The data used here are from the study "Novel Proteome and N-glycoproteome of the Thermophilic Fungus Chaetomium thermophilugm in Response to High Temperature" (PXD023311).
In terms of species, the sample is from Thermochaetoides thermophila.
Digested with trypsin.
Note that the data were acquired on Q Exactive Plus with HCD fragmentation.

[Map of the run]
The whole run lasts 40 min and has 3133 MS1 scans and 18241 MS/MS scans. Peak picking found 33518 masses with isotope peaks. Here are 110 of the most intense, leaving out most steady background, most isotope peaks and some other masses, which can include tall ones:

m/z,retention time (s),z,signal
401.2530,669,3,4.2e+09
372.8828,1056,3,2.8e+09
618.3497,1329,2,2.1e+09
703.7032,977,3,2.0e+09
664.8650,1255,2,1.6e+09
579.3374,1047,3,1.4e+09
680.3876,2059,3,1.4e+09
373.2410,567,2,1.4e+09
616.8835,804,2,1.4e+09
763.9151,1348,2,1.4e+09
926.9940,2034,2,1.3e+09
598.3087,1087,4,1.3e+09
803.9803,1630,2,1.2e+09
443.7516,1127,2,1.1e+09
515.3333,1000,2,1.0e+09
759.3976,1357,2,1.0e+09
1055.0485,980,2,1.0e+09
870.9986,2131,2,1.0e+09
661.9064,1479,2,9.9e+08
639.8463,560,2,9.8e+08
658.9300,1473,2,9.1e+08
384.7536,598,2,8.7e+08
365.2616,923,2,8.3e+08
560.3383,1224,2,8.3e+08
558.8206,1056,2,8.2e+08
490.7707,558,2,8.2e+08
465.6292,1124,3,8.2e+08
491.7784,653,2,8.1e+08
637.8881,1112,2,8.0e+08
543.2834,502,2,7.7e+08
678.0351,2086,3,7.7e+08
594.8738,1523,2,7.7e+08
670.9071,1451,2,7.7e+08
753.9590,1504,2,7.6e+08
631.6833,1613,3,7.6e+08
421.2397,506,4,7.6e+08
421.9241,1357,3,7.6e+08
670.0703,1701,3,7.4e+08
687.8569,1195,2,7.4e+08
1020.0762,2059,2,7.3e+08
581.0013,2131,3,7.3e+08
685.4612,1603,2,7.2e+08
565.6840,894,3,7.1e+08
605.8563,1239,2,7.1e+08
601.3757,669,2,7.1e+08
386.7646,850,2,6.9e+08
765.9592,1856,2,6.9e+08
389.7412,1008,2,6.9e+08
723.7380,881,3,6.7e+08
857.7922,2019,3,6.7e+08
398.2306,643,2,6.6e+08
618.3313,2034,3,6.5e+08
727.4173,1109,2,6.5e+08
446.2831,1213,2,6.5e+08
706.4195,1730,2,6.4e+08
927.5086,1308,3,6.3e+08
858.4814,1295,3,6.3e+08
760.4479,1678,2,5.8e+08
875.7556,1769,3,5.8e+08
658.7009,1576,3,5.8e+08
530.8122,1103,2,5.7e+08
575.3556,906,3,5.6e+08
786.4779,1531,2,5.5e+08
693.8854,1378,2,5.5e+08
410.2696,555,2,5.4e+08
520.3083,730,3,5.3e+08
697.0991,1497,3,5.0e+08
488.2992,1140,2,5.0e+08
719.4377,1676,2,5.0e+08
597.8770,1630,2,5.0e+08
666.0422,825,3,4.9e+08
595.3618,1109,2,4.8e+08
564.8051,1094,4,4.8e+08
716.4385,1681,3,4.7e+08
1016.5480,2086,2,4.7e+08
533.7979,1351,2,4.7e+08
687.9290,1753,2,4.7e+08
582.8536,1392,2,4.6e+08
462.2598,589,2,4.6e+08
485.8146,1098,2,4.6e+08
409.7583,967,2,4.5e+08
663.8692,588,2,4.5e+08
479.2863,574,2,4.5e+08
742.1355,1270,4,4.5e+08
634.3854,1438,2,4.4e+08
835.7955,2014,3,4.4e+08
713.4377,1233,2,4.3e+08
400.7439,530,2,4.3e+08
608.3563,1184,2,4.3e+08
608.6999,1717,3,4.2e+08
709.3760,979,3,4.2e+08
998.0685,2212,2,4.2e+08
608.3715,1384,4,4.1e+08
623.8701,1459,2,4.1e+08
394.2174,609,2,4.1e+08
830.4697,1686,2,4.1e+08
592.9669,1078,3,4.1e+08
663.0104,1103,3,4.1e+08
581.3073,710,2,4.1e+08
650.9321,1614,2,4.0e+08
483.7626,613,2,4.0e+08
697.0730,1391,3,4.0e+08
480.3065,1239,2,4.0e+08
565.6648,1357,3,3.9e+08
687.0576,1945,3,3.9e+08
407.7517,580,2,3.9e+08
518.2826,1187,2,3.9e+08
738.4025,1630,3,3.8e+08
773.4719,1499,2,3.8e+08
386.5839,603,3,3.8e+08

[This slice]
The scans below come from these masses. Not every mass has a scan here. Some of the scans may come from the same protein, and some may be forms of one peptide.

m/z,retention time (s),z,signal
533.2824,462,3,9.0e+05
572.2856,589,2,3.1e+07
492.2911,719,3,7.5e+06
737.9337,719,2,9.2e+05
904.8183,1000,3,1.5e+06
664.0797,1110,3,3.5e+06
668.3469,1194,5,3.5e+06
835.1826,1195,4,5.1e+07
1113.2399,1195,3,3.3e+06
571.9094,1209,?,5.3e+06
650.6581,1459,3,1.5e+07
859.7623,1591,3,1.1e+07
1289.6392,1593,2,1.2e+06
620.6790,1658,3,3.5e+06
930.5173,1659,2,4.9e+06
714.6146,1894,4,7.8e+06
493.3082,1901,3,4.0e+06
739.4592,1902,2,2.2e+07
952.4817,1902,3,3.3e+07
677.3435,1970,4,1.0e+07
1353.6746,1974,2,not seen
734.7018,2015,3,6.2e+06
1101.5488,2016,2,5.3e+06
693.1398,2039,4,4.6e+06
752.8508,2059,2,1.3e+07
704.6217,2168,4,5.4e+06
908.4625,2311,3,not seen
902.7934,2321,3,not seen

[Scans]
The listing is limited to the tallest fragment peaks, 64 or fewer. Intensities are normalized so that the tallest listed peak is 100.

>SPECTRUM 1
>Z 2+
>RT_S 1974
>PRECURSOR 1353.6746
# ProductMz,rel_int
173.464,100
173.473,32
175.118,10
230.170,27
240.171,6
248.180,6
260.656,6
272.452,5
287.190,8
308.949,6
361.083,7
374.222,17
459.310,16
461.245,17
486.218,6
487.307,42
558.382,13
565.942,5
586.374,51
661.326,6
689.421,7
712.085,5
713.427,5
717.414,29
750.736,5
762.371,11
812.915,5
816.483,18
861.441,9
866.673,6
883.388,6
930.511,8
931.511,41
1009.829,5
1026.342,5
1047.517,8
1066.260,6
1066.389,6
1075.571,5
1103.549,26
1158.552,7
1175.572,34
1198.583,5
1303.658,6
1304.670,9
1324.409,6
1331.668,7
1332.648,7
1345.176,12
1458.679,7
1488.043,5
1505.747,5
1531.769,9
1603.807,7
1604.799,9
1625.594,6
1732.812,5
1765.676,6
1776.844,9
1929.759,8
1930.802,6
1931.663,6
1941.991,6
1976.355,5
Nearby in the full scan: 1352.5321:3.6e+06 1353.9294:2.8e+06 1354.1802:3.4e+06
Possible identities:
1. [TMT6plex]-GSLVMVDGDVTIDQWVTAEGTQR	secure, 99%
From: Single-stranded DNA-binding protein (CTHT_0025560, G0S604, Chaetomium thermophilum)
Peak identities: 586.374: b4, 487.307: b3, 931.511: b7, 1175.572: y10, 717.414: b5, 230.170: cleaved tag, 1103.549: b9, 816.483: b6, 461.245: y4, 374.222: b2, 459.310: a3, 558.382: a4, 1345.176: precursor-NH3++, 762.371: y7, 175.118: y1, 1604.799: y14 isotope, 861.441: y8, 1531.769: b13, 1304.670: b11 isotope, 287.190: b1, 1047.517: y9, 689.421: a5, 1158.552: y10-NH3, 1603.807: y14, 1303.658: b11, 661.326: y6

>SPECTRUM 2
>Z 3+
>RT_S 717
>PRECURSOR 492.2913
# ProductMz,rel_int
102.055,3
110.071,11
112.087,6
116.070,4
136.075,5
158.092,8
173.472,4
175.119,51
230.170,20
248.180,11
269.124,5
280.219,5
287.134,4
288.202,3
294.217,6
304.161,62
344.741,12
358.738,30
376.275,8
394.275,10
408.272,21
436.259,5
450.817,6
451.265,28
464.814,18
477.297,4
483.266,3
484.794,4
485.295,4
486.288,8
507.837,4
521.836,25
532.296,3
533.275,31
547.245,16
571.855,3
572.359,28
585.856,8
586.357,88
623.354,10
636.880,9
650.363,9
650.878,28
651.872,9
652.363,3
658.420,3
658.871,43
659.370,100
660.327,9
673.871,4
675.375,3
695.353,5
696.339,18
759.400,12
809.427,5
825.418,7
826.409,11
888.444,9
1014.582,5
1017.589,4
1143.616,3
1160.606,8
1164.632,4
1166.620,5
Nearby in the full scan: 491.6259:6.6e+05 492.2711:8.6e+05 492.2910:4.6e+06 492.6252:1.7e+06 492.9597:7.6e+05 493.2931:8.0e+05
Possible identities:
1. [TMT6plex]-K[TMT6plex]EVLGGEER	secure, 99%
From: Putative pyridoxal phosphate binding protein (CTHT_0064590, G0SG06, Chaetomium thermophilum)
Peak identities: 586.357: b7++, 304.161: y2, 175.119: y1, 358.738: b2++, 650.878: b8++, 521.836: b6++, 408.272: b3++, 230.170: cleaved tag, 464.814: b4++, 547.245: y5, 759.400: y7, 660.327: y6, 888.444: y8, 486.288: precursor-H2O+++, 158.092: y1-NH3, 294.217: b1++, 112.087: imm. R-NH3, 287.134: y2-NH3, 102.055: imm. E

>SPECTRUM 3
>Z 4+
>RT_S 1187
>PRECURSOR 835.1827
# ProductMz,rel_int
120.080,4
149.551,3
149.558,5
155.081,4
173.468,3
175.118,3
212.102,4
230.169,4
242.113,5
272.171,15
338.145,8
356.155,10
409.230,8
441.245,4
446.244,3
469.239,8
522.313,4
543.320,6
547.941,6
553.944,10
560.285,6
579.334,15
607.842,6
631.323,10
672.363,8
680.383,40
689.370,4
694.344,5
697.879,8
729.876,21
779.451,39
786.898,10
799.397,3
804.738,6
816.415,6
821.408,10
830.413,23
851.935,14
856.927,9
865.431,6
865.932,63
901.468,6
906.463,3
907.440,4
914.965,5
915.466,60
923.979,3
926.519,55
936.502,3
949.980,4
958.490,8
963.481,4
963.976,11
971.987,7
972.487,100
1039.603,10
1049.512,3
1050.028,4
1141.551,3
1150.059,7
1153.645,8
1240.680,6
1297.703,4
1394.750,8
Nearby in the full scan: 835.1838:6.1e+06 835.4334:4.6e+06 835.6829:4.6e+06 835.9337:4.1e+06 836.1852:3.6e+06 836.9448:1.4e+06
Possible identities:
1. [TMT6plex]-SENAPK[TMT6plex]EEDNSAVNPGSNLFVTGIHPR	secure, 99%
From: RRM domain-containing protein (CTHT_0062190, G0SE27, Chaetomium thermophilum)
Peak identities: 972.487: b14++, 865.932: b12++, 915.466: b13++, 926.519: y8, 680.383: y6, 779.451: y7, 830.413: b11++, 729.876: b9++, 579.334: y5, 272.171: y2, 963.976: b14-NH3++, 786.898: b10++, 356.155: internal NPGS, 631.323: b4, 821.408: b11-H2O++, 1039.603: y9, 856.927: b12-H2O++, 1394.750: y13, 672.363: b8++, 469.239: internal PGSNL, 1153.645: y10, 409.230: y3, 697.879: y13++, 1150.059: b18++, 1240.680: y11, 543.320: b6++, 560.285: b3, 607.842: b7++, 242.113: internal PGS, 155.081: internal PG, 120.080: imm. F, 689.370: y13-NH3++, 963.481: b14-H2O++, 1297.703: y12, 212.102: internal NP, 230.169: cleaved tag, 522.313: y4, 1141.551: b18-NH3++, 175.118: y1, 906.463: b13-H2O++, 446.244: b2

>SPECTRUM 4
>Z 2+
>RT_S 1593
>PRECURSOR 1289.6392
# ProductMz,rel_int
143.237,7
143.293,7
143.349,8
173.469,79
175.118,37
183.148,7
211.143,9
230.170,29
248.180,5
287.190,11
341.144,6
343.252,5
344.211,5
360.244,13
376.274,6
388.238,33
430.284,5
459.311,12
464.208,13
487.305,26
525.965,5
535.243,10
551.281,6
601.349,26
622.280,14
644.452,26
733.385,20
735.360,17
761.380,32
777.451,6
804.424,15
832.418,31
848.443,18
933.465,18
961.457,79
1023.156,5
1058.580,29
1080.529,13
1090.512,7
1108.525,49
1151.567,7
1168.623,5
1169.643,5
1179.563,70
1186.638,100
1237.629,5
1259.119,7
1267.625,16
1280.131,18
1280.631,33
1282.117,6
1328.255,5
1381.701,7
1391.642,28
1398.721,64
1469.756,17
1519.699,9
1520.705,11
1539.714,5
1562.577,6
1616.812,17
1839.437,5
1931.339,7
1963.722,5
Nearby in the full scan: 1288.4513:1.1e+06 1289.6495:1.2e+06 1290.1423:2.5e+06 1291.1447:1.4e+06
Possible identities:
1. [TMT6plex]-GTVNC[Carbamidomethyl]AEFAPDGAPIILSASSDR selected as M+1	secure, 99%
From: Anaphase-promoting complex subunit 4-like WD40 domain-containing protein (CTHT_0047230, G0S9U7, Chaetomium thermophilum)
Peak identities: 1186.638: y12, 961.457: b7, 1179.563: b9, 1398.721: y14, 1108.525: b8, 175.118: y1, 388.238: b2, 1280.631: precursor-NH3++, 761.380: b5, 832.418: b6, 1058.580: y10, 230.170: cleaved tag, 1391.642: b11, 487.305: b3, 601.349: b4, 733.385: a5, 933.465: a7, 848.443: y8, 1280.131: precursor-H2O++, 1469.756: y15, 735.360: y7, 1616.812: y16, 804.424: a6, 622.280: y6, 360.244: a2, 464.208: y4, 1080.529: a8, 459.311: a3, 287.190: b1, 1520.705: b13 isotope, 535.243: y5, 211.143: internal PI, 1519.699: b13, 1151.567: a9, 183.148: internal PI-CO, 1381.701: y14-NH3, 1090.512: b8-H2O, 341.144: internal APDG, 551.281: internal PDGAPI, 1168.623: y12-H2O

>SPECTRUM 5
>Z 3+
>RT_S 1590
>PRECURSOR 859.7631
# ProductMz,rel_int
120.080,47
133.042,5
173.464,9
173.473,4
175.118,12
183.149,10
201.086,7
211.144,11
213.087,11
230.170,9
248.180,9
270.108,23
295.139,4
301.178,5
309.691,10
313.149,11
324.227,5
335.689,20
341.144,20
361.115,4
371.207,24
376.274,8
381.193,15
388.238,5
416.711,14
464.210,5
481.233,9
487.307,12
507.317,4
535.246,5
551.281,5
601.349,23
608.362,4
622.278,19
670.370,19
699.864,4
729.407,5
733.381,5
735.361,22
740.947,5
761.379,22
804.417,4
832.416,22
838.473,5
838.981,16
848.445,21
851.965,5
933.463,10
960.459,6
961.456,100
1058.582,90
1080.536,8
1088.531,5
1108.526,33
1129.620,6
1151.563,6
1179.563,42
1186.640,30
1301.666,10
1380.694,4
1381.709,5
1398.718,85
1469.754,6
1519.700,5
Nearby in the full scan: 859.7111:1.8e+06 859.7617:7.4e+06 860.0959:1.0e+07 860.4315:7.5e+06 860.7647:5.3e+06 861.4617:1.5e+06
Possible identities:
1. [TMT6plex]-GTVNC[Carbamidomethyl]AEFAPDGAPIILSASSDR	secure, 99%
From: Anaphase-promoting complex subunit 4-like WD40 domain-containing protein (CTHT_0047230, G0S9U7, Chaetomium thermophilum)
Peak identities: 961.456: b7, 1058.582: y10, 1398.718: y14, 120.080: imm. F, 1179.563: b9, 1108.526: b8, 1186.640: y12, 601.349: b4, 270.108: internal PDG, 735.361: y7, 761.379: b5, 832.416: b6, 848.445: y8, 341.144: internal APDG, 622.278: y6, 175.118: y1, 487.307: b3, 211.144: internal PI, 213.087: internal PD, 1301.666: y13, 933.463: a7, 183.149: internal PI-CO, 230.170: cleaved tag, 1080.536: a8, 201.086: internal AE, 1151.563: a9, 1469.754: y15, 1129.620: y11, 324.227: internal PII, 535.246: y5, 133.042: imm. C(cam), 464.210: y4, 388.238: b2, 733.381: a5, 1519.700: b13, 551.281: internal PDGAPI, 804.417: a6, 361.115: internal C[Carbamidomethyl]AE, 699.864: y14++

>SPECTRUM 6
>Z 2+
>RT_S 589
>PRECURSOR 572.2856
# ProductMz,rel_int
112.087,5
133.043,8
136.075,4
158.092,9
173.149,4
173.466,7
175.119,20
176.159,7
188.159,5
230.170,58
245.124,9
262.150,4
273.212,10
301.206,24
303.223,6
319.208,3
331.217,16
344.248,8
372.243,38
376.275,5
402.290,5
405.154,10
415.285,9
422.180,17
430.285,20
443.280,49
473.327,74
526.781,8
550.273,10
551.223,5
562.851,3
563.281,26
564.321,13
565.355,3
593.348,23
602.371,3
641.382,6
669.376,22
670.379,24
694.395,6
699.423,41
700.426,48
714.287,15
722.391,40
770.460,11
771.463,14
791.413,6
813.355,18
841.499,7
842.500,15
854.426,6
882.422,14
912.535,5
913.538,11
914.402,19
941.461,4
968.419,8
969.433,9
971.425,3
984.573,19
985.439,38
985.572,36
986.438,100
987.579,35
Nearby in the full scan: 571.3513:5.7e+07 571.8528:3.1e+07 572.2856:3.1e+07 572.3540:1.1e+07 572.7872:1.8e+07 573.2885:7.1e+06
Possible identities:
1. [TMT6plex]-TVYEC[Carbamidomethyl]SR	secure, 99%
From: Putative pyridoxal phosphate binding protein (CTHT_0064590, G0SG06, Chaetomium thermophilum)
Peak identities: 230.170: cleaved tag, 722.391: b4, 563.281: precursor-H2O++, 593.348: b3, 430.285: b2, 175.119: y1, 813.355: y6, 422.180: y3, 331.217: b1, 714.287: y5, 882.422: b5, 405.154: y3-NH3, 245.124: y2-NH3, 158.092: y1-NH3, 133.043: imm. C(cam), 694.395: a4, 854.426: a5, 303.223: a1, 551.223: y4, 402.290: a2, 112.087: imm. R-NH3, 262.150: y2, 136.075: imm. Y, 565.355: a3
Likely co-fragmented peptide: [TMT6plex]-AAAPEPK[TMT6plex], charge 2, m/z 571.35; its peaks: 372.243: b2, 376.275: y1, 443.280: b3, 473.327: y2, 602.371: y3, 669.376: b5, 699.423: y4, 770.460: y5, 841.499: y6

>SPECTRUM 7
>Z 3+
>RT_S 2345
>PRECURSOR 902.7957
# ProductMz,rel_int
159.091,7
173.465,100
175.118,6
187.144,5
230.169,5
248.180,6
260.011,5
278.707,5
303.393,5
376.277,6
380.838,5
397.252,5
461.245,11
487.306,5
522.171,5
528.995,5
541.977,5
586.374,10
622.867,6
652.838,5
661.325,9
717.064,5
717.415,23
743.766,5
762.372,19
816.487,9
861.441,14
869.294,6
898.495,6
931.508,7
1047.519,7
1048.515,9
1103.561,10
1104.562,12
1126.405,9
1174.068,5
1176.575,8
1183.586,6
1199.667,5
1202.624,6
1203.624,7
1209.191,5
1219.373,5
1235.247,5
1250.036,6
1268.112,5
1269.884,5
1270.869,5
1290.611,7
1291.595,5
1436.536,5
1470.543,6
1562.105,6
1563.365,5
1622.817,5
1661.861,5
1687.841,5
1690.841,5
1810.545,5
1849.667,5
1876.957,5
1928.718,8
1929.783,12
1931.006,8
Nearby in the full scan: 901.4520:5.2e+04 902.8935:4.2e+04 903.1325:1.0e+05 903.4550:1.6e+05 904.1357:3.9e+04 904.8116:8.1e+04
The same neutral mass as scan 1, at another charge, but 6 min later. The peaks in common include that scan's b7, b9, y1, y4, y6, y7, y8 and y9.
Possible identities:
1. [TMT6plex]-GSLVMVDGDVTIDQWVTAEGTQR	probable, 90%
From: Single-stranded DNA-binding protein (CTHT_0025560, G0S604, Chaetomium thermophilum)
Peak identities: 717.415: b5, 762.372: y7, 861.441: y8, 1104.562: b9 isotope, 461.245: y4, 586.374: b4, 1103.561: b9, 1048.515: y9 isotope, 816.487: b6, 661.325: y6, 1047.519: y9, 931.508: b7, 1203.624: b10 isotope, 1290.611: y11, 159.091: imm. W, 175.118: y1, 1202.624: b10, 487.306: b3, 230.169: cleaved tag

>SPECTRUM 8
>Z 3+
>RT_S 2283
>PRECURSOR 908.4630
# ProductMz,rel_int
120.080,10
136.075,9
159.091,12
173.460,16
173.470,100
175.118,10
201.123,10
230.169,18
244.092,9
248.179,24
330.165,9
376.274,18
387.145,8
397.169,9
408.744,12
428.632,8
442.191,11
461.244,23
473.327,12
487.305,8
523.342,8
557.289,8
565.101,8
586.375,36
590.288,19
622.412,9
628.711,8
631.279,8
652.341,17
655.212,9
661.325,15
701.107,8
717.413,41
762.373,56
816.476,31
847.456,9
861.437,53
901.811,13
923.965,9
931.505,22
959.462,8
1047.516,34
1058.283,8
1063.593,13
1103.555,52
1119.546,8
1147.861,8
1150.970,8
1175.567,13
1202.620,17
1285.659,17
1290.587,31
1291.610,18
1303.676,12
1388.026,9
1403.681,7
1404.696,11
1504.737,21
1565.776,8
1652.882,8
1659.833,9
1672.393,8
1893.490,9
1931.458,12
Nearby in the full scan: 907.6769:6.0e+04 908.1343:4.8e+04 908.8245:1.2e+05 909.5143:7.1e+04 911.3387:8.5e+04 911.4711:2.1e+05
Possible identities:
1. [TMT6plex]-GSLVMVDGDVTIDQW[Oxidation]VTAEGTQR selected as M+1	probable, 90%
From: Single-stranded DNA-binding protein (CTHT_0025560, G0S604, Chaetomium thermophilum)
Peak identities: 762.373: y7, 861.437: y8, 1103.555: b9, 717.413: b5, 586.375: b4, 816.476: b6, 461.244: y4, 931.505: b7, 590.288: y5, 230.169: cleaved tag, 1202.620: b10, 1285.659: b11-H2O, 661.325: y6, 159.091: imm. W, 1303.676: b11, 175.118: y1, 201.123: internal SL, 244.092: internal DQ, 1659.833: b14, 330.165: internal TID, 487.305: b3

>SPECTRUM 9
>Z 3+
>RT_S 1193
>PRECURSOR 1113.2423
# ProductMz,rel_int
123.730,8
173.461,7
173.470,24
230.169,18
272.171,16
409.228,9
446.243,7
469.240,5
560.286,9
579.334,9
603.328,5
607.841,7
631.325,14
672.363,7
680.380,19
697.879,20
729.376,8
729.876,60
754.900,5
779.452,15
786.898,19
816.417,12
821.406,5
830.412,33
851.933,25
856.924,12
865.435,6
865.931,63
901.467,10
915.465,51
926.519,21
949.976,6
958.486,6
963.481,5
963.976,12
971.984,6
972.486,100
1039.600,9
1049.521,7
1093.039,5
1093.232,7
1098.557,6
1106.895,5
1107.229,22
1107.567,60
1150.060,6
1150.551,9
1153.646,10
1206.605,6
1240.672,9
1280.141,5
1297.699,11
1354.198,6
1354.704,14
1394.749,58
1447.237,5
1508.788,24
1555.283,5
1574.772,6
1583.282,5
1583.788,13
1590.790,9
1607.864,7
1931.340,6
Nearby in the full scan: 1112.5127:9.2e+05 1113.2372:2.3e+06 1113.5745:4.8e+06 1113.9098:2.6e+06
The same neutral mass as scan 3, at another charge and at about the same time. The peaks in common include scan 3's y7, y8, y9, y10, y11, y12, y13 and y13++.
Possible identities:
1. [TMT6plex]-SENAPK[TMT6plex]EEDNSAVNPGSNLFVTGIHPR	secure, 99%
From: RRM domain-containing protein (CTHT_0062190, G0SE27, Chaetomium thermophilum)
Peak identities: 972.486: b14++, 865.931: b12++, 1107.567: precursor-NH3+++, 729.876: b9++, 1394.749: y13, 915.465: b13++, 830.412: b11++, 1508.788: y14, 1107.229: precursor-H2O+++, 926.519: y8, 697.879: y13++, 786.898: b10++, 680.380: y6, 230.169: cleaved tag, 272.171: y2, 779.452: y7, 631.325: b4, 1354.704: y23++ isotope, 856.924: b12-H2O++, 963.976: b14-NH3++, 1297.699: y12, 1153.646: y10, 1240.672: y11, 579.334: y5, 409.228: y3, 1039.600: y9, 560.286: b3, 672.363: b8++, 607.841: b7++, 1607.864: y15, 1049.521: b16++, 446.243: b2, 1206.605: b19++, 1354.198: y23++, 1150.060: b18++, 1280.141: b20++, 1093.039: b17++, 821.406: b11-H2O++, 603.328: a4, 963.481: b14-H2O++, 754.900: y14++, 469.240: internal PGSNL

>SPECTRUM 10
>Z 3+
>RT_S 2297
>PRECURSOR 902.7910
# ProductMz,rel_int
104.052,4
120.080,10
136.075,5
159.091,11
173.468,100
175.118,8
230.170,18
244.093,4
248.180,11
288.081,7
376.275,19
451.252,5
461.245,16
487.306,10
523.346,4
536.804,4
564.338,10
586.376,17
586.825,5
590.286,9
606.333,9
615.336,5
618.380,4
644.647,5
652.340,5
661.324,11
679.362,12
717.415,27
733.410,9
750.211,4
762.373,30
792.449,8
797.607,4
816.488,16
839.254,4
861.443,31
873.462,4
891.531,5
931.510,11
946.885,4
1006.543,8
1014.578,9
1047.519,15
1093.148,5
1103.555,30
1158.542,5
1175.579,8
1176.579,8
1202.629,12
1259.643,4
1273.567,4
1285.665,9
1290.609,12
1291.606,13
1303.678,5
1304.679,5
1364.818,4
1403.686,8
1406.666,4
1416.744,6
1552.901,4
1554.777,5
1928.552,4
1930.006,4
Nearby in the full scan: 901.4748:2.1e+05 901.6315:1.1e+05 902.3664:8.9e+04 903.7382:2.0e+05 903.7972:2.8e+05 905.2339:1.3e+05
Same precursor as scan 7. The peaks in common include scan 7's b10, y1, y4, y6, y7, y8, y9 and y11.
Possible identities:
1. [TMT6plex]-GSLVMVDGDVTIDQWVTAEGTQR	secure, 99%
From: Single-stranded DNA-binding protein (CTHT_0025560, G0S604, Chaetomium thermophilum)
Peak identities: 861.443: y8, 1103.555: b9, 762.373: y7, 717.415: b5, 230.170: cleaved tag, 586.376: b4, 816.488: b6, 461.245: y4, 1047.519: y9, 1291.606: y11 isotope, 1290.609: y11, 1202.629: b10, 159.091: imm. W, 931.510: b7, 661.324: y6, 487.306: b3, 1285.665: b11-H2O, 590.286: y5, 1176.579: y10 isotope, 1175.579: y10, 175.118: y1, 1403.686: y12, 288.081: internal DGD, 1416.744: b12, 1158.542: y10-NH3, 1304.679: b11 isotope, 1303.678: b11, 244.093: internal DQ, 104.052: imm. M, 1273.567: y11-NH3

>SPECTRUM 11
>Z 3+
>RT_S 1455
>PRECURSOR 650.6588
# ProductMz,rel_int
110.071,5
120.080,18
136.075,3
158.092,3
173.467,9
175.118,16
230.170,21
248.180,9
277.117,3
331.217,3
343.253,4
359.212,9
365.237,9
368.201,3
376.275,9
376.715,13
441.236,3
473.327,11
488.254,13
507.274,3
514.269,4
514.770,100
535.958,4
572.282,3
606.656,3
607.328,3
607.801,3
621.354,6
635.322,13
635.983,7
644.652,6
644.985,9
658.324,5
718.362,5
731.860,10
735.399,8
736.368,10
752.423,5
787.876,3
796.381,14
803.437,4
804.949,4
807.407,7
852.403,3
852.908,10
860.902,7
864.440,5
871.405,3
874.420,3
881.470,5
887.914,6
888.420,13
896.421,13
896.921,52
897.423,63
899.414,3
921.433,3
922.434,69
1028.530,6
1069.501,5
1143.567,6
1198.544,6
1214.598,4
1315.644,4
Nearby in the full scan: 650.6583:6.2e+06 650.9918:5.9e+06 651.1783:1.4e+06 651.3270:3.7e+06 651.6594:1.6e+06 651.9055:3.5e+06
Possible identities: unknown

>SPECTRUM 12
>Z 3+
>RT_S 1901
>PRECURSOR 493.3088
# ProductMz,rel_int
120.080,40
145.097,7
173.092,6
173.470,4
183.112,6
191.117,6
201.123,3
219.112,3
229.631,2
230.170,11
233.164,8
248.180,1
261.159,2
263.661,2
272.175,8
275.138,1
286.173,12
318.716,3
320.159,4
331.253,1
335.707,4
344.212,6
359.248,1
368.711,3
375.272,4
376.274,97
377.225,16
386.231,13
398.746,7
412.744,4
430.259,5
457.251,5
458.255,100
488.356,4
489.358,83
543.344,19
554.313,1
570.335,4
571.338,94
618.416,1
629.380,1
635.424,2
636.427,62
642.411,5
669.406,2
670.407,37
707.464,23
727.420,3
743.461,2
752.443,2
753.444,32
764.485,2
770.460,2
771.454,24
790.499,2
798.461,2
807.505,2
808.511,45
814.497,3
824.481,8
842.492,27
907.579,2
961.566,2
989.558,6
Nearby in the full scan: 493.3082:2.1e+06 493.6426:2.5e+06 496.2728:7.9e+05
Possible identities:
1. [TMT6plex]-NNLVTAFLK[TMT6plex]	secure, 99%
From: Uncharacterized protein (CTHT_0048650, G0SB26, Chaetomium thermophilum)
Peak identities: 458.255: b2, 376.274: y1, 571.338: b3, 489.358: y2, 636.427: y3, 808.511: y5, 120.080: imm. F, 670.407: b4, 753.444: b5-H2O, 842.492: b6, 771.454: b5, 707.464: y4, 543.344: a3, 230.170: cleaved tag, 233.164: internal FL-CO, 824.481: b6-H2O, 145.097: internal TA-CO, 344.212: b1, 989.558: b7, 183.112: internal VT-H2O, 173.092: internal TA, 191.117: internal AF-CO, 430.259: a2, 642.411: a4, 320.159: internal TAF, 814.497: a6, 201.123: internal VT, 219.112: internal AF, 318.716: y3++, 907.579: y6, 790.499: y5-H2O, 261.159: internal FL, 743.461: a5, 961.566: a7, 554.313: b3-NH3, 359.248: y1-NH3, 618.416: y3-H2O

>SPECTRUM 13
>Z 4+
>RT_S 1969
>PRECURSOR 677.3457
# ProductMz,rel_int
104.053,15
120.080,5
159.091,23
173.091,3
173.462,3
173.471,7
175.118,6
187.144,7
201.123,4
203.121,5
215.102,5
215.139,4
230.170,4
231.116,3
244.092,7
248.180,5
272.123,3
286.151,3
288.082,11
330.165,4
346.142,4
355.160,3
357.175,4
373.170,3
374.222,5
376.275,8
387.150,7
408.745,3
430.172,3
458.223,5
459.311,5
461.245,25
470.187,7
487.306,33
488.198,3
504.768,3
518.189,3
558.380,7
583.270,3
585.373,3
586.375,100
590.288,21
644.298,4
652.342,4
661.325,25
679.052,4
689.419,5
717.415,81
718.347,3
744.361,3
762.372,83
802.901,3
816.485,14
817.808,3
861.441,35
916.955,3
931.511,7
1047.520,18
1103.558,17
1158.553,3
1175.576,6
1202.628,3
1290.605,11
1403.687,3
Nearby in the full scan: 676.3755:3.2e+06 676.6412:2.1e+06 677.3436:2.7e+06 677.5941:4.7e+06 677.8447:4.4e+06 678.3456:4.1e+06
The same neutral mass as scan 10, in a different charge state, but 5 min earlier. Shared peaks include scan 10's y5, y6, y7, y8, y9, y10, y11 and y12.
Possible identities:
1. [TMT6plex]-GSLVMVDGDVTIDQWVTAEGTQR	secure, 99%
From: Single-stranded DNA-binding protein (CTHT_0025560, G0S604, Chaetomium thermophilum)
Peak identities: 586.375: b4, 762.372: y7, 717.415: b5, 861.441: y8, 487.306: b3, 661.325: y6, 461.245: y4, 159.091: imm. W, 590.288: y5, 1047.520: y9, 1103.558: b9, 104.053: imm. M, 816.485: b6, 288.082: internal DGD, 1290.605: y11, 558.380: a4, 931.511: b7, 187.144: internal TI-CO, 244.092: internal DQ, 387.150: internal VDGD, 175.118: y1, 1175.576: y10, 459.311: a3, 374.222: b2, 215.102: internal VD, 203.121: internal VM-CO, 689.419: a5, 458.223: internal TIDQ, 215.139: internal TI, 346.142: internal MVD, 230.170: cleaved tag, 201.123: internal SL, 644.298: y6-NH3, 330.165: internal TID, 357.175: internal IDQ, 272.123: internal VDG, 430.172: internal DQW, 744.361: y7-H2O, 173.091: internal TA, 373.170: internal GDVT, 286.151: y2-NH3, 231.116: internal VM, 1158.553: y10-NH3, 1202.628: b10, 1403.687: y12

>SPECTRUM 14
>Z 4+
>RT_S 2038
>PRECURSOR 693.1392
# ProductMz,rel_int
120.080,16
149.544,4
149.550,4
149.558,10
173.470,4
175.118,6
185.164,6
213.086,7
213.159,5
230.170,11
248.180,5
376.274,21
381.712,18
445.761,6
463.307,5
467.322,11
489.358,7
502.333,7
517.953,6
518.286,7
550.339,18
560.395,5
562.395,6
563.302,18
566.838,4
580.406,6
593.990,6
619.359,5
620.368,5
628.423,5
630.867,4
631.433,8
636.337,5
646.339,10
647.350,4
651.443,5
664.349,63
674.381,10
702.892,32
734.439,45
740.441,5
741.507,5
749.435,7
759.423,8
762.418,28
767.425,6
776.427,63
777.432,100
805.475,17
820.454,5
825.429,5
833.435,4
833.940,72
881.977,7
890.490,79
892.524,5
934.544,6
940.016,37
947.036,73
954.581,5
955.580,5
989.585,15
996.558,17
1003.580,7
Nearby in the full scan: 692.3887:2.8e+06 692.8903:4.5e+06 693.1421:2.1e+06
Possible identities:
1. [TMT6plex]-LLTAIFTTRPISFSDIPDSSK[TMT6plex] selected as M+2	favoured, 75%
2. another sequence or form	outside chance, 25%
From: Uncharacterized protein (CTHT_0067380, G0SGS4, Chaetomium thermophilum), if the peptide is right
Peak identities: 947.036: b15++, 762.418: y5, 376.274: y1, 550.339: y3, 381.712: y5++, 120.080: imm. F, 230.170: cleaved tag, 1003.580: b16++, 463.307: y2, 741.507: b5, 628.423: b4, 647.350: y4-H2O

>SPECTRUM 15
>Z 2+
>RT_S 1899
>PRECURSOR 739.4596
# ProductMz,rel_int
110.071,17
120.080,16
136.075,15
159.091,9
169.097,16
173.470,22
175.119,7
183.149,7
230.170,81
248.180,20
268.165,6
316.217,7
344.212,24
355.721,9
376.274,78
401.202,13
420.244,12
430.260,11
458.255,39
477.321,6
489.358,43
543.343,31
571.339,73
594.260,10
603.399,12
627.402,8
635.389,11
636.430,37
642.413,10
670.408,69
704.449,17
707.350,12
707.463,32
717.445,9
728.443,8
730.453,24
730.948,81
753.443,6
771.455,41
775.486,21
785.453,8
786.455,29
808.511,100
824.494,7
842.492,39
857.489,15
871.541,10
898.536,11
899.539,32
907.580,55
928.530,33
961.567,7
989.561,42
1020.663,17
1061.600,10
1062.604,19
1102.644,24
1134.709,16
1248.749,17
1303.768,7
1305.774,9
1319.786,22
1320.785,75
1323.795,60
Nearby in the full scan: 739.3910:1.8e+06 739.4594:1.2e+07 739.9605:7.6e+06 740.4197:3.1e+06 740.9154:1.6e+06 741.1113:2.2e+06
Same neutral mass as scan 12, in a different charge state and at about the same time. Recurring here: that scan's b6, b7, y1, y2, y3, y4, y5 and y6.
Possible identities:
1. [TMT6plex]-NNLVTAFLK[TMT6plex]	secure, 99%
From: Uncharacterized protein (CTHT_0048650, G0SB26, Chaetomium thermophilum)
Peak identities: 808.511: y5, 730.948: precursor-NH3++, 230.170: cleaved tag, 376.274: y1, 571.339: b3, 670.408: b4, 907.580: y6, 489.358: y2, 989.561: b7, 771.455: b5, 458.255: b2, 842.492: b6, 636.430: y3, 707.463: y4, 543.343: a3, 344.212: b1, 730.453: precursor-H2O++, 1102.644: b8, 1020.663: y7, 1134.709: y8, 120.080: imm. F, 430.260: a2, 642.413: a4, 316.217: a1, 961.567: a7, 753.443: b5-H2O

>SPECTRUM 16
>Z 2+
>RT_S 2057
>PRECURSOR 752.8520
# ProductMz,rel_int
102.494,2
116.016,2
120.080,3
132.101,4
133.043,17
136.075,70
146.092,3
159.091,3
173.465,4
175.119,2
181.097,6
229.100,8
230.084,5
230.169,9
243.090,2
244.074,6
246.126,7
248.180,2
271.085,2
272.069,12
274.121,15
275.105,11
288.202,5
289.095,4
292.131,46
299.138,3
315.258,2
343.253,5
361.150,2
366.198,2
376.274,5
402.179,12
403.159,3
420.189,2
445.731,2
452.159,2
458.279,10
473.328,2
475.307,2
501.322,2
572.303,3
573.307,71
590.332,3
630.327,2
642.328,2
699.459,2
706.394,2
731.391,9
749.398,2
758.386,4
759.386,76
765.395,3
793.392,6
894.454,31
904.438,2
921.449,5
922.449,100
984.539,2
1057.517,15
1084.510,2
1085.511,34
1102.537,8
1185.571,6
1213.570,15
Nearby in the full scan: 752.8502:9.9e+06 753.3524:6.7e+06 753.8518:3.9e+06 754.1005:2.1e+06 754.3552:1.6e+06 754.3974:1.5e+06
Possible identities:
1. [TMT6plex]-LN[Deamidated]DWYYQC[Carbamidomethyl]L	secure, 99%
From: Carboxylic ester hydrolase (CTHT_0055310, G0SBZ2, Chaetomium thermophilum)
Peak identities: 922.449: b5, 759.386: b4, 573.307: b3, 136.075: imm. Y, 292.131: y2, 1085.511: b6, 894.454: a5, 133.043: imm. C(cam), 1213.570: b7, 1057.517: a6, 274.121: y2-H2O, 402.179: y3-H2O, 458.279: b2, 230.169: cleaved tag, 731.391: a4, 1185.571: a7, 343.253: b1, 289.095: internal QC[Carbamidomethyl], 132.101: y1, 159.091: imm. W, 403.159: y3-NH3, 452.159: internal YQC[Carbamidomethyl], 904.438: b5-H2O, 315.258: a1, 420.189: y3

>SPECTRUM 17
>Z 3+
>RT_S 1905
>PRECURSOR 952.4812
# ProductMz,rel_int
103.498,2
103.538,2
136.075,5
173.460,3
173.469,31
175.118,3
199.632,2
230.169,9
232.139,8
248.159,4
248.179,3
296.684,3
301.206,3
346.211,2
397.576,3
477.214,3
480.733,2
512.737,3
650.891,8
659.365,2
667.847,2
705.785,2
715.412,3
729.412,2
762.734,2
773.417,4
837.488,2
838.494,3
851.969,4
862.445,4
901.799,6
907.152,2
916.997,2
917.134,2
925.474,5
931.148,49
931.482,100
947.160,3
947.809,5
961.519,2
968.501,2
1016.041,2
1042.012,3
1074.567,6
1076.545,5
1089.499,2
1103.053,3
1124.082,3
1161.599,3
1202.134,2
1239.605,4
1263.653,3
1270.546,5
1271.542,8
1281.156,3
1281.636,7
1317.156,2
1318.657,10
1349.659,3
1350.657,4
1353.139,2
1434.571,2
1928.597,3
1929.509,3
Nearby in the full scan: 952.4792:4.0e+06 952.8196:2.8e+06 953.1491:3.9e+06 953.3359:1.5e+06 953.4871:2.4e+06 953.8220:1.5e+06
Possible identities:
1. [TMT6plex]-M[Oxidation]MTSEQAEAAMEGLK[TMT6plex]GEIIEGR	favoured, 65%
2. [TMT6plex]-MM[Oxidation]TSEQAEAAMEGLK[TMT6plex]GEIIEGR	outside chance, 25%
From: RRM domain-containing protein (CTHT_0062190, G0SE27, Chaetomium thermophilum)
Peak identities, assuming the first: 931.482: precursor-CH4SO+++ isotope, 931.148: precursor-CH4SO+++, 230.169: cleaved tag, 232.139: y2, 650.891: y10++, 1239.605: b19-NH3++, 773.417: y7, 851.969: y14++, 1042.012: b15++, 715.412: y11++, 1124.082: y19++, 175.118: y1, 1016.041: y17++, 1089.499: b8-CH4SO

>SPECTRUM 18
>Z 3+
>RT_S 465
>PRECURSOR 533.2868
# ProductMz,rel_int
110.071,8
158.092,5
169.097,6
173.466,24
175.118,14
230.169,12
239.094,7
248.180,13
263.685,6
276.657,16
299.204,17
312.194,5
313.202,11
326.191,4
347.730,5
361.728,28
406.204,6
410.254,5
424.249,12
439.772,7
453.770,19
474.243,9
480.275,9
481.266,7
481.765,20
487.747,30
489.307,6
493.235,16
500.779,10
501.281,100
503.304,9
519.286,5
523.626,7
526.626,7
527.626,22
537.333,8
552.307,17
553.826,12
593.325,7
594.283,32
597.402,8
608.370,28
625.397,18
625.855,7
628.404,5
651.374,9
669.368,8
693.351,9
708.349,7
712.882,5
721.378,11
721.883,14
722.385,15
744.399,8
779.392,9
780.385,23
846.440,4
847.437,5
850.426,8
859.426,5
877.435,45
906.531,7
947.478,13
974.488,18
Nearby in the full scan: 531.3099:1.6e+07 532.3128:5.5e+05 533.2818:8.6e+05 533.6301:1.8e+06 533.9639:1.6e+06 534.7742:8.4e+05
Possible identities:
1. [TMT6plex]-GHQVPAAD[Carbamidomethyl]C[Carbamidomethyl]K[TMT6plex]	uncertain, 40%
2. another sequence or form	uncertain, 60%
From: Endonuclease (CTHT_0069470, G0SHB9, Chaetomium thermophilum), if the peptide is right
Peak identities: 552.307: b3, 276.657: b3++, 947.478: y6, 230.169: cleaved tag, 424.249: b2, 474.243: y6++, 651.374: b4, 779.392: y4, 850.426: y5, 110.071: imm. H, 708.349: y3, 326.191: b4++

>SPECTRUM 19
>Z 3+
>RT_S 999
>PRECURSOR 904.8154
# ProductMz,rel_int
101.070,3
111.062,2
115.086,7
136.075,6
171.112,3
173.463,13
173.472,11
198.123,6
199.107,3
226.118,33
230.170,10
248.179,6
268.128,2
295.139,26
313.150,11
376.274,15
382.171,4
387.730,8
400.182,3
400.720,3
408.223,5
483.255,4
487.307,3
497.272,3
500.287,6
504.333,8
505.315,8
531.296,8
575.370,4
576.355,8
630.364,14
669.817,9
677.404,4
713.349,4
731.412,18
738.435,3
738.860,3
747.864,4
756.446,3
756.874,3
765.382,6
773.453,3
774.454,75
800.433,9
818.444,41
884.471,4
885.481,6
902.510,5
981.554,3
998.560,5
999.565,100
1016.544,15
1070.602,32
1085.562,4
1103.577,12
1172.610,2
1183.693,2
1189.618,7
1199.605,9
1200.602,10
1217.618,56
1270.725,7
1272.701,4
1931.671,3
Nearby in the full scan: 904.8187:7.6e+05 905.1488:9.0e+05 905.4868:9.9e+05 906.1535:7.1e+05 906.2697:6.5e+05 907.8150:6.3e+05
Possible identities:
1. [TMT6plex]-ATEVTSPTSNPQSIAPQPTAEK[TMT6plex]	secure, 99%
From: F-box domain-containing protein (CTHT_0046600, G0S9P2, Chaetomium thermophilum)
Peak identities: 999.565: y7, 774.454: y5, 1217.618: b10, 818.444: b6, 226.118: internal PQ, 1070.602: y8, 295.139: internal PQS-H2O, 731.412: b5, 376.274: y1, 1016.544: b8, 630.364: b4, 1103.577: b9, 313.150: internal PQS, 230.170: cleaved tag, 1200.602: b10-NH3, 800.433: b6-H2O, 1199.605: b10-H2O, 576.355: y3, 387.730: y5++, 505.315: y2, 531.296: b3, 1189.618: a10, 1270.725: y10, 500.287: y7++, 198.123: internal PQ-CO, 885.481: y6-NH3, 902.510: y6, 1085.562: b9-H2O, 677.404: y4, 199.107: internal PT, 497.272: internal PQSIA, 756.446: y5-H2O, 171.112: internal PT-CO, 101.070: imm. Q, 981.554: y7-H2O, 487.307: y2-H2O, 400.182: internal PTSN, 1183.693: y9

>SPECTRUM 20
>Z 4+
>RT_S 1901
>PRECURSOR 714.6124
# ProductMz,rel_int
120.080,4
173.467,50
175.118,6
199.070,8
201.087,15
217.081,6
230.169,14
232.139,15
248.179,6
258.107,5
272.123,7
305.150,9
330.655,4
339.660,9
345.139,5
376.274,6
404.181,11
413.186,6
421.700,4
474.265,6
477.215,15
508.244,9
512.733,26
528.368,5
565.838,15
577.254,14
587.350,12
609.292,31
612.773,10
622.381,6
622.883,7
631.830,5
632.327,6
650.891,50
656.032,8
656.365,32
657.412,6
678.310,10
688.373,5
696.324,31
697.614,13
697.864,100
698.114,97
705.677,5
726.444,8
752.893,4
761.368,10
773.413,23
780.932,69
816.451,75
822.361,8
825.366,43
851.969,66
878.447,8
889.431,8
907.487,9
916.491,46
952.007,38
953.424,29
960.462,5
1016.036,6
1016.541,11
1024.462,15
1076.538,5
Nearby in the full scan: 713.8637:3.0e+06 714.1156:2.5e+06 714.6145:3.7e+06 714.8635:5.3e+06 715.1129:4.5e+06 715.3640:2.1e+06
Possible identities:
1. [TMT6plex]-M[Oxidation]MTSEQAEAAMEGLK[TMT6plex]GEIIEGR	favoured, 75%
2. [TMT6plex]-MM[Oxidation]TSEQAEAAMEGLK[TMT6plex]GEIIEGR	outside chance, 25%
From: RRM domain-containing protein (CTHT_0062190, G0SE27, Chaetomium thermophilum)
Peak identities, assuming the first: 816.451: y13++, 780.932: y12++, 851.969: y14++, 650.891: y10++, 916.491: y15++, 825.366: b5, 952.007: y16++, 609.292: b3, 696.324: b4, 953.424: b6, 773.413: y7, 201.087: internal AE, 1024.462: b7, 565.838: y8++, 232.139: y2, 230.169: cleaved tag, 587.350: y5, 1016.541: y17++ isotope, 761.368: b5-CH4SO, 678.310: b4-H2O, 907.487: y15-H2O++, 508.244: b2, 199.070: internal SE-H2O, 889.431: b6-CH4SO, 272.123: internal AEA, 622.883: y9++ isotope, 175.118: y1, 217.081: internal SE, 632.327: b4-CH4SO, 474.265: y4, 1016.036: y17++, 622.381: y9++, 657.412: internal EGLK[TMT6plex], 528.368: internal GLK[TMT6plex], 960.462: b7-CH4SO, 258.107: internal EQ, 345.139: internal SEQ

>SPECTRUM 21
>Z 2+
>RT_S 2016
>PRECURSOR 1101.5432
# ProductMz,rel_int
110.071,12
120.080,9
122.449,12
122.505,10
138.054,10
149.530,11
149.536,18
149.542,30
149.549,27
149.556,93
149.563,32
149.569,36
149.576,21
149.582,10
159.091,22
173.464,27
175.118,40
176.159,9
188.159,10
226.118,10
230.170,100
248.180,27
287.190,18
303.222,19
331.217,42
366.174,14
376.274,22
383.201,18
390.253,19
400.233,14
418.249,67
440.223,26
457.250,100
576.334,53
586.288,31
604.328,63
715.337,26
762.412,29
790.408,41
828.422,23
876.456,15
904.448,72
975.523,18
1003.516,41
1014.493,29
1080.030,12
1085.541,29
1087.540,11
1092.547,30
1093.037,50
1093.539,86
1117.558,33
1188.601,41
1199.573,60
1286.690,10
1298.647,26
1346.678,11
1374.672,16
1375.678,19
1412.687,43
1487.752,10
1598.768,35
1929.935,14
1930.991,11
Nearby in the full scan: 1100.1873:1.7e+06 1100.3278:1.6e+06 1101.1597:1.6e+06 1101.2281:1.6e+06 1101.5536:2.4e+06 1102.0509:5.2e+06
Possible identities:
1. [TMT6plex]-TSWWNVNAWIEEGPQR	secure, 99%
From: Single-stranded DNA-binding protein (CTHT_0025560, G0S604, Chaetomium thermophilum)
Peak identities: 457.250: y4, 230.170: cleaved tag, 1093.539: precursor-NH3++ isotope, 904.448: b5, 418.249: b2, 604.328: b3, 1199.573: y10, 576.334: a3, 1093.037: precursor-NH3++, 1412.687: y12, 331.217: b1, 1003.516: b6, 790.408: b4, 1188.601: b8, 175.118: y1, 1598.768: y13, 1117.558: b7, 586.288: y5, 1092.547: precursor-H2O++, 1085.541: y9, 1014.493: y8, 762.412: a4, 1298.647: y11, 715.337: y6, 440.223: y4-NH3, 828.422: y7, 159.091: imm. W, 390.253: a2, 1375.678: b9 isotope, 303.222: a1, 975.523: a6, 383.201: y3-NH3, 1374.672: b9, 876.456: a5, 400.233: y3, 1346.678: a9, 226.118: internal PQ, 1487.752: b10

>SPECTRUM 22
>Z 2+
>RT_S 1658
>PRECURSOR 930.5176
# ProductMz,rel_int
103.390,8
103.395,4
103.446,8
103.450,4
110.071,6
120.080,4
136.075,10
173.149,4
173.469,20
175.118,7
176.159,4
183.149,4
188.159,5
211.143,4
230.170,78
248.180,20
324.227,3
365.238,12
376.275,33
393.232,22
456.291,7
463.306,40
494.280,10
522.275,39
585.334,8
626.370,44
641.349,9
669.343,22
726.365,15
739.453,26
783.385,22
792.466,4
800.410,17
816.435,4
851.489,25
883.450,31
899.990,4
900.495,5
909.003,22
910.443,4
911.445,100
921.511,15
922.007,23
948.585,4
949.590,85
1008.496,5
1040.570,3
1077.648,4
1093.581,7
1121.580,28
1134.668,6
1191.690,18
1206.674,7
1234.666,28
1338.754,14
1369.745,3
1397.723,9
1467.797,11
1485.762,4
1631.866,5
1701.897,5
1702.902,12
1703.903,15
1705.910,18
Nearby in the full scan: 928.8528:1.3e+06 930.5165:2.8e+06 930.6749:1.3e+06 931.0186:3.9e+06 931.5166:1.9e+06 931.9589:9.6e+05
Possible identities:
1. [TMT6plex]-YEFGGQPLLYSK[TMT6plex]	secure, 99%
From: Programmed cell death protein 2 C-terminal domain-containing protein (CTHT_0019110, G0S2Z8, Chaetomium thermophilum)
Peak identities: 911.445: b6, 949.590: y6, 230.170: cleaved tag, 626.370: y3, 463.306: y2, 522.275: b2, 376.275: y1, 883.450: a6, 1121.580: b8, 1234.666: b9, 739.453: y4, 922.007: precursor-NH3++, 783.385: b5, 669.343: b3, 393.232: b1, 1191.690: y9, 726.365: b4, 921.511: precursor-H2O++, 1338.754: y10, 365.238: a1, 1467.797: y11, 136.075: imm. Y, 494.280: a2, 1397.723: b10, 641.349: a3, 1206.674: a9, 1093.581: a8, 1134.668: y8, 1008.496: b7, 1077.648: y7, 120.080: imm. F, 183.149: internal PL-CO, 211.143: internal PL, 324.227: internal PLL

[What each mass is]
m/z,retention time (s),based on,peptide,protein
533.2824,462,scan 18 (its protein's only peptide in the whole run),[TMT6plex]-GHQVPAAD[Carbamidomethyl]C[Carbamidomethyl]K[TMT6plex] (only a guess),"Endonuclease (G0SHB9), if the peptide is right (rests on one peptide)"
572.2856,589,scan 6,[TMT6plex]-TVYEC[Carbamidomethyl]SR,Putative pyridoxal phosphate binding protein (G0SG06)
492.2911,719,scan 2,[TMT6plex]-K[TMT6plex]EVLGGEER,Putative pyridoxal phosphate binding protein (G0SG06)
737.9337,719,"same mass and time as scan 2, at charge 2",[TMT6plex]-K[TMT6plex]EVLGGEER,Putative pyridoxal phosphate binding protein (G0SG06)
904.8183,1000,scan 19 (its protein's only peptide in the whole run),[TMT6plex]-ATEVTSPTSNPQSIAPQPTAEK[TMT6plex],F-box domain-containing protein (G0S9P2) (rests on one peptide)
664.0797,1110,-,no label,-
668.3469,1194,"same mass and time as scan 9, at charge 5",[TMT6plex]-SENAPK[TMT6plex]EEDNSAVNPGSNLFVTGIHPR,RRM domain-containing protein (G0SE27)
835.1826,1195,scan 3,[TMT6plex]-SENAPK[TMT6plex]EEDNSAVNPGSNLFVTGIHPR,RRM domain-containing protein (G0SE27)
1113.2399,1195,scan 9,[TMT6plex]-SENAPK[TMT6plex]EEDNSAVNPGSNLFVTGIHPR,RRM domain-containing protein (G0SE27)
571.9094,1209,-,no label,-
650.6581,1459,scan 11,no label,-
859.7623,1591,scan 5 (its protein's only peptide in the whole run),[TMT6plex]-GTVNC[Carbamidomethyl]AEFAPDGAPIILSASSDR,Anaphase-promoting complex subunit 4-like WD40 domain-containing protein (G0S9U7) (rests on one peptide)
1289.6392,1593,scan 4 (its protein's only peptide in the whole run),[TMT6plex]-GTVNC[Carbamidomethyl]AEFAPDGAPIILSASSDR selected as M+1,Anaphase-promoting complex subunit 4-like WD40 domain-containing protein (G0S9U7) (rests on one peptide)
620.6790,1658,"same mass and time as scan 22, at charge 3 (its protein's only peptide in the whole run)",[TMT6plex]-YEFGGQPLLYSK[TMT6plex],Programmed cell death protein 2 C-terminal domain-containing protein (G0S2Z8) (rests on one peptide)
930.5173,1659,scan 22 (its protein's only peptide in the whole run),[TMT6plex]-YEFGGQPLLYSK[TMT6plex],Programmed cell death protein 2 C-terminal domain-containing protein (G0S2Z8) (rests on one peptide)
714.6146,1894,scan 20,[TMT6plex]-M[Oxidation]MTSEQAEAAMEGLK[TMT6plex]GEIIEGR (site uncertain),RRM domain-containing protein (G0SE27)
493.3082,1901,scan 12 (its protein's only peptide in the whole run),[TMT6plex]-NNLVTAFLK[TMT6plex],Uncharacterized protein (G0SB26) (rests on one peptide)
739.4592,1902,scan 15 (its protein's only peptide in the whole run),[TMT6plex]-NNLVTAFLK[TMT6plex],Uncharacterized protein (G0SB26) (rests on one peptide)
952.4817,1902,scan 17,[TMT6plex]-M[Oxidation]MTSEQAEAAMEGLK[TMT6plex]GEIIEGR (site uncertain),RRM domain-containing protein (G0SE27)
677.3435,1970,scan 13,[TMT6plex]-GSLVMVDGDVTIDQWVTAEGTQR,Single-stranded DNA-binding protein (G0S604)
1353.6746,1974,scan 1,[TMT6plex]-GSLVMVDGDVTIDQWVTAEGTQR,Single-stranded DNA-binding protein (G0S604)
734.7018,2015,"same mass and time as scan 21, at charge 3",[TMT6plex]-TSWWNVNAWIEEGPQR,Single-stranded DNA-binding protein (G0S604)
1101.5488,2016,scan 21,[TMT6plex]-TSWWNVNAWIEEGPQR,Single-stranded DNA-binding protein (G0S604)
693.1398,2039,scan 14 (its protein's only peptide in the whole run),[TMT6plex]-LLTAIFTTRPISFSDIPDSSK[TMT6plex] selected as M+2 (uncertain),"Uncharacterized protein (G0SGS4), if the peptide is right (rests on one peptide)"
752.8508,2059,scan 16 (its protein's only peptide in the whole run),[TMT6plex]-LN[Deamidated]DWYYQC[Carbamidomethyl]L,Carboxylic ester hydrolase (G0SBZ2) (rests on one peptide)
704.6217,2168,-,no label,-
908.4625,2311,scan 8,[TMT6plex]-GSLVMVDGDVTIDQW[Oxidation]VTAEGTQR selected as M+1,Single-stranded DNA-binding protein (G0S604)
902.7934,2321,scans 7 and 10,[TMT6plex]-GSLVMVDGDVTIDQWVTAEGTQR,Single-stranded DNA-binding protein (G0S604)

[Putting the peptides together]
- Scans 1, 7, 8, 10, 13 and 21: 2 peptides of Single-stranded DNA-binding protein (CTHT_0025560, G0S604, Chaetomium thermophilum). These scans cover residues 68-83 and 92-114 of its 149 residues.
- Scans 2 and 6: 2 peptides of Putative pyridoxal phosphate binding protein (CTHT_0064590, G0SG06, Chaetomium thermophilum). These scans cover residues 225-231 and 679-687 of its 869 residues.
- Scans 3, 9, 17 and 20: 2 peptides of RRM domain-containing protein (CTHT_0062190, G0SE27, Chaetomium thermophilum). These scans cover residues 56-82 and 120-141 of its 344 residues.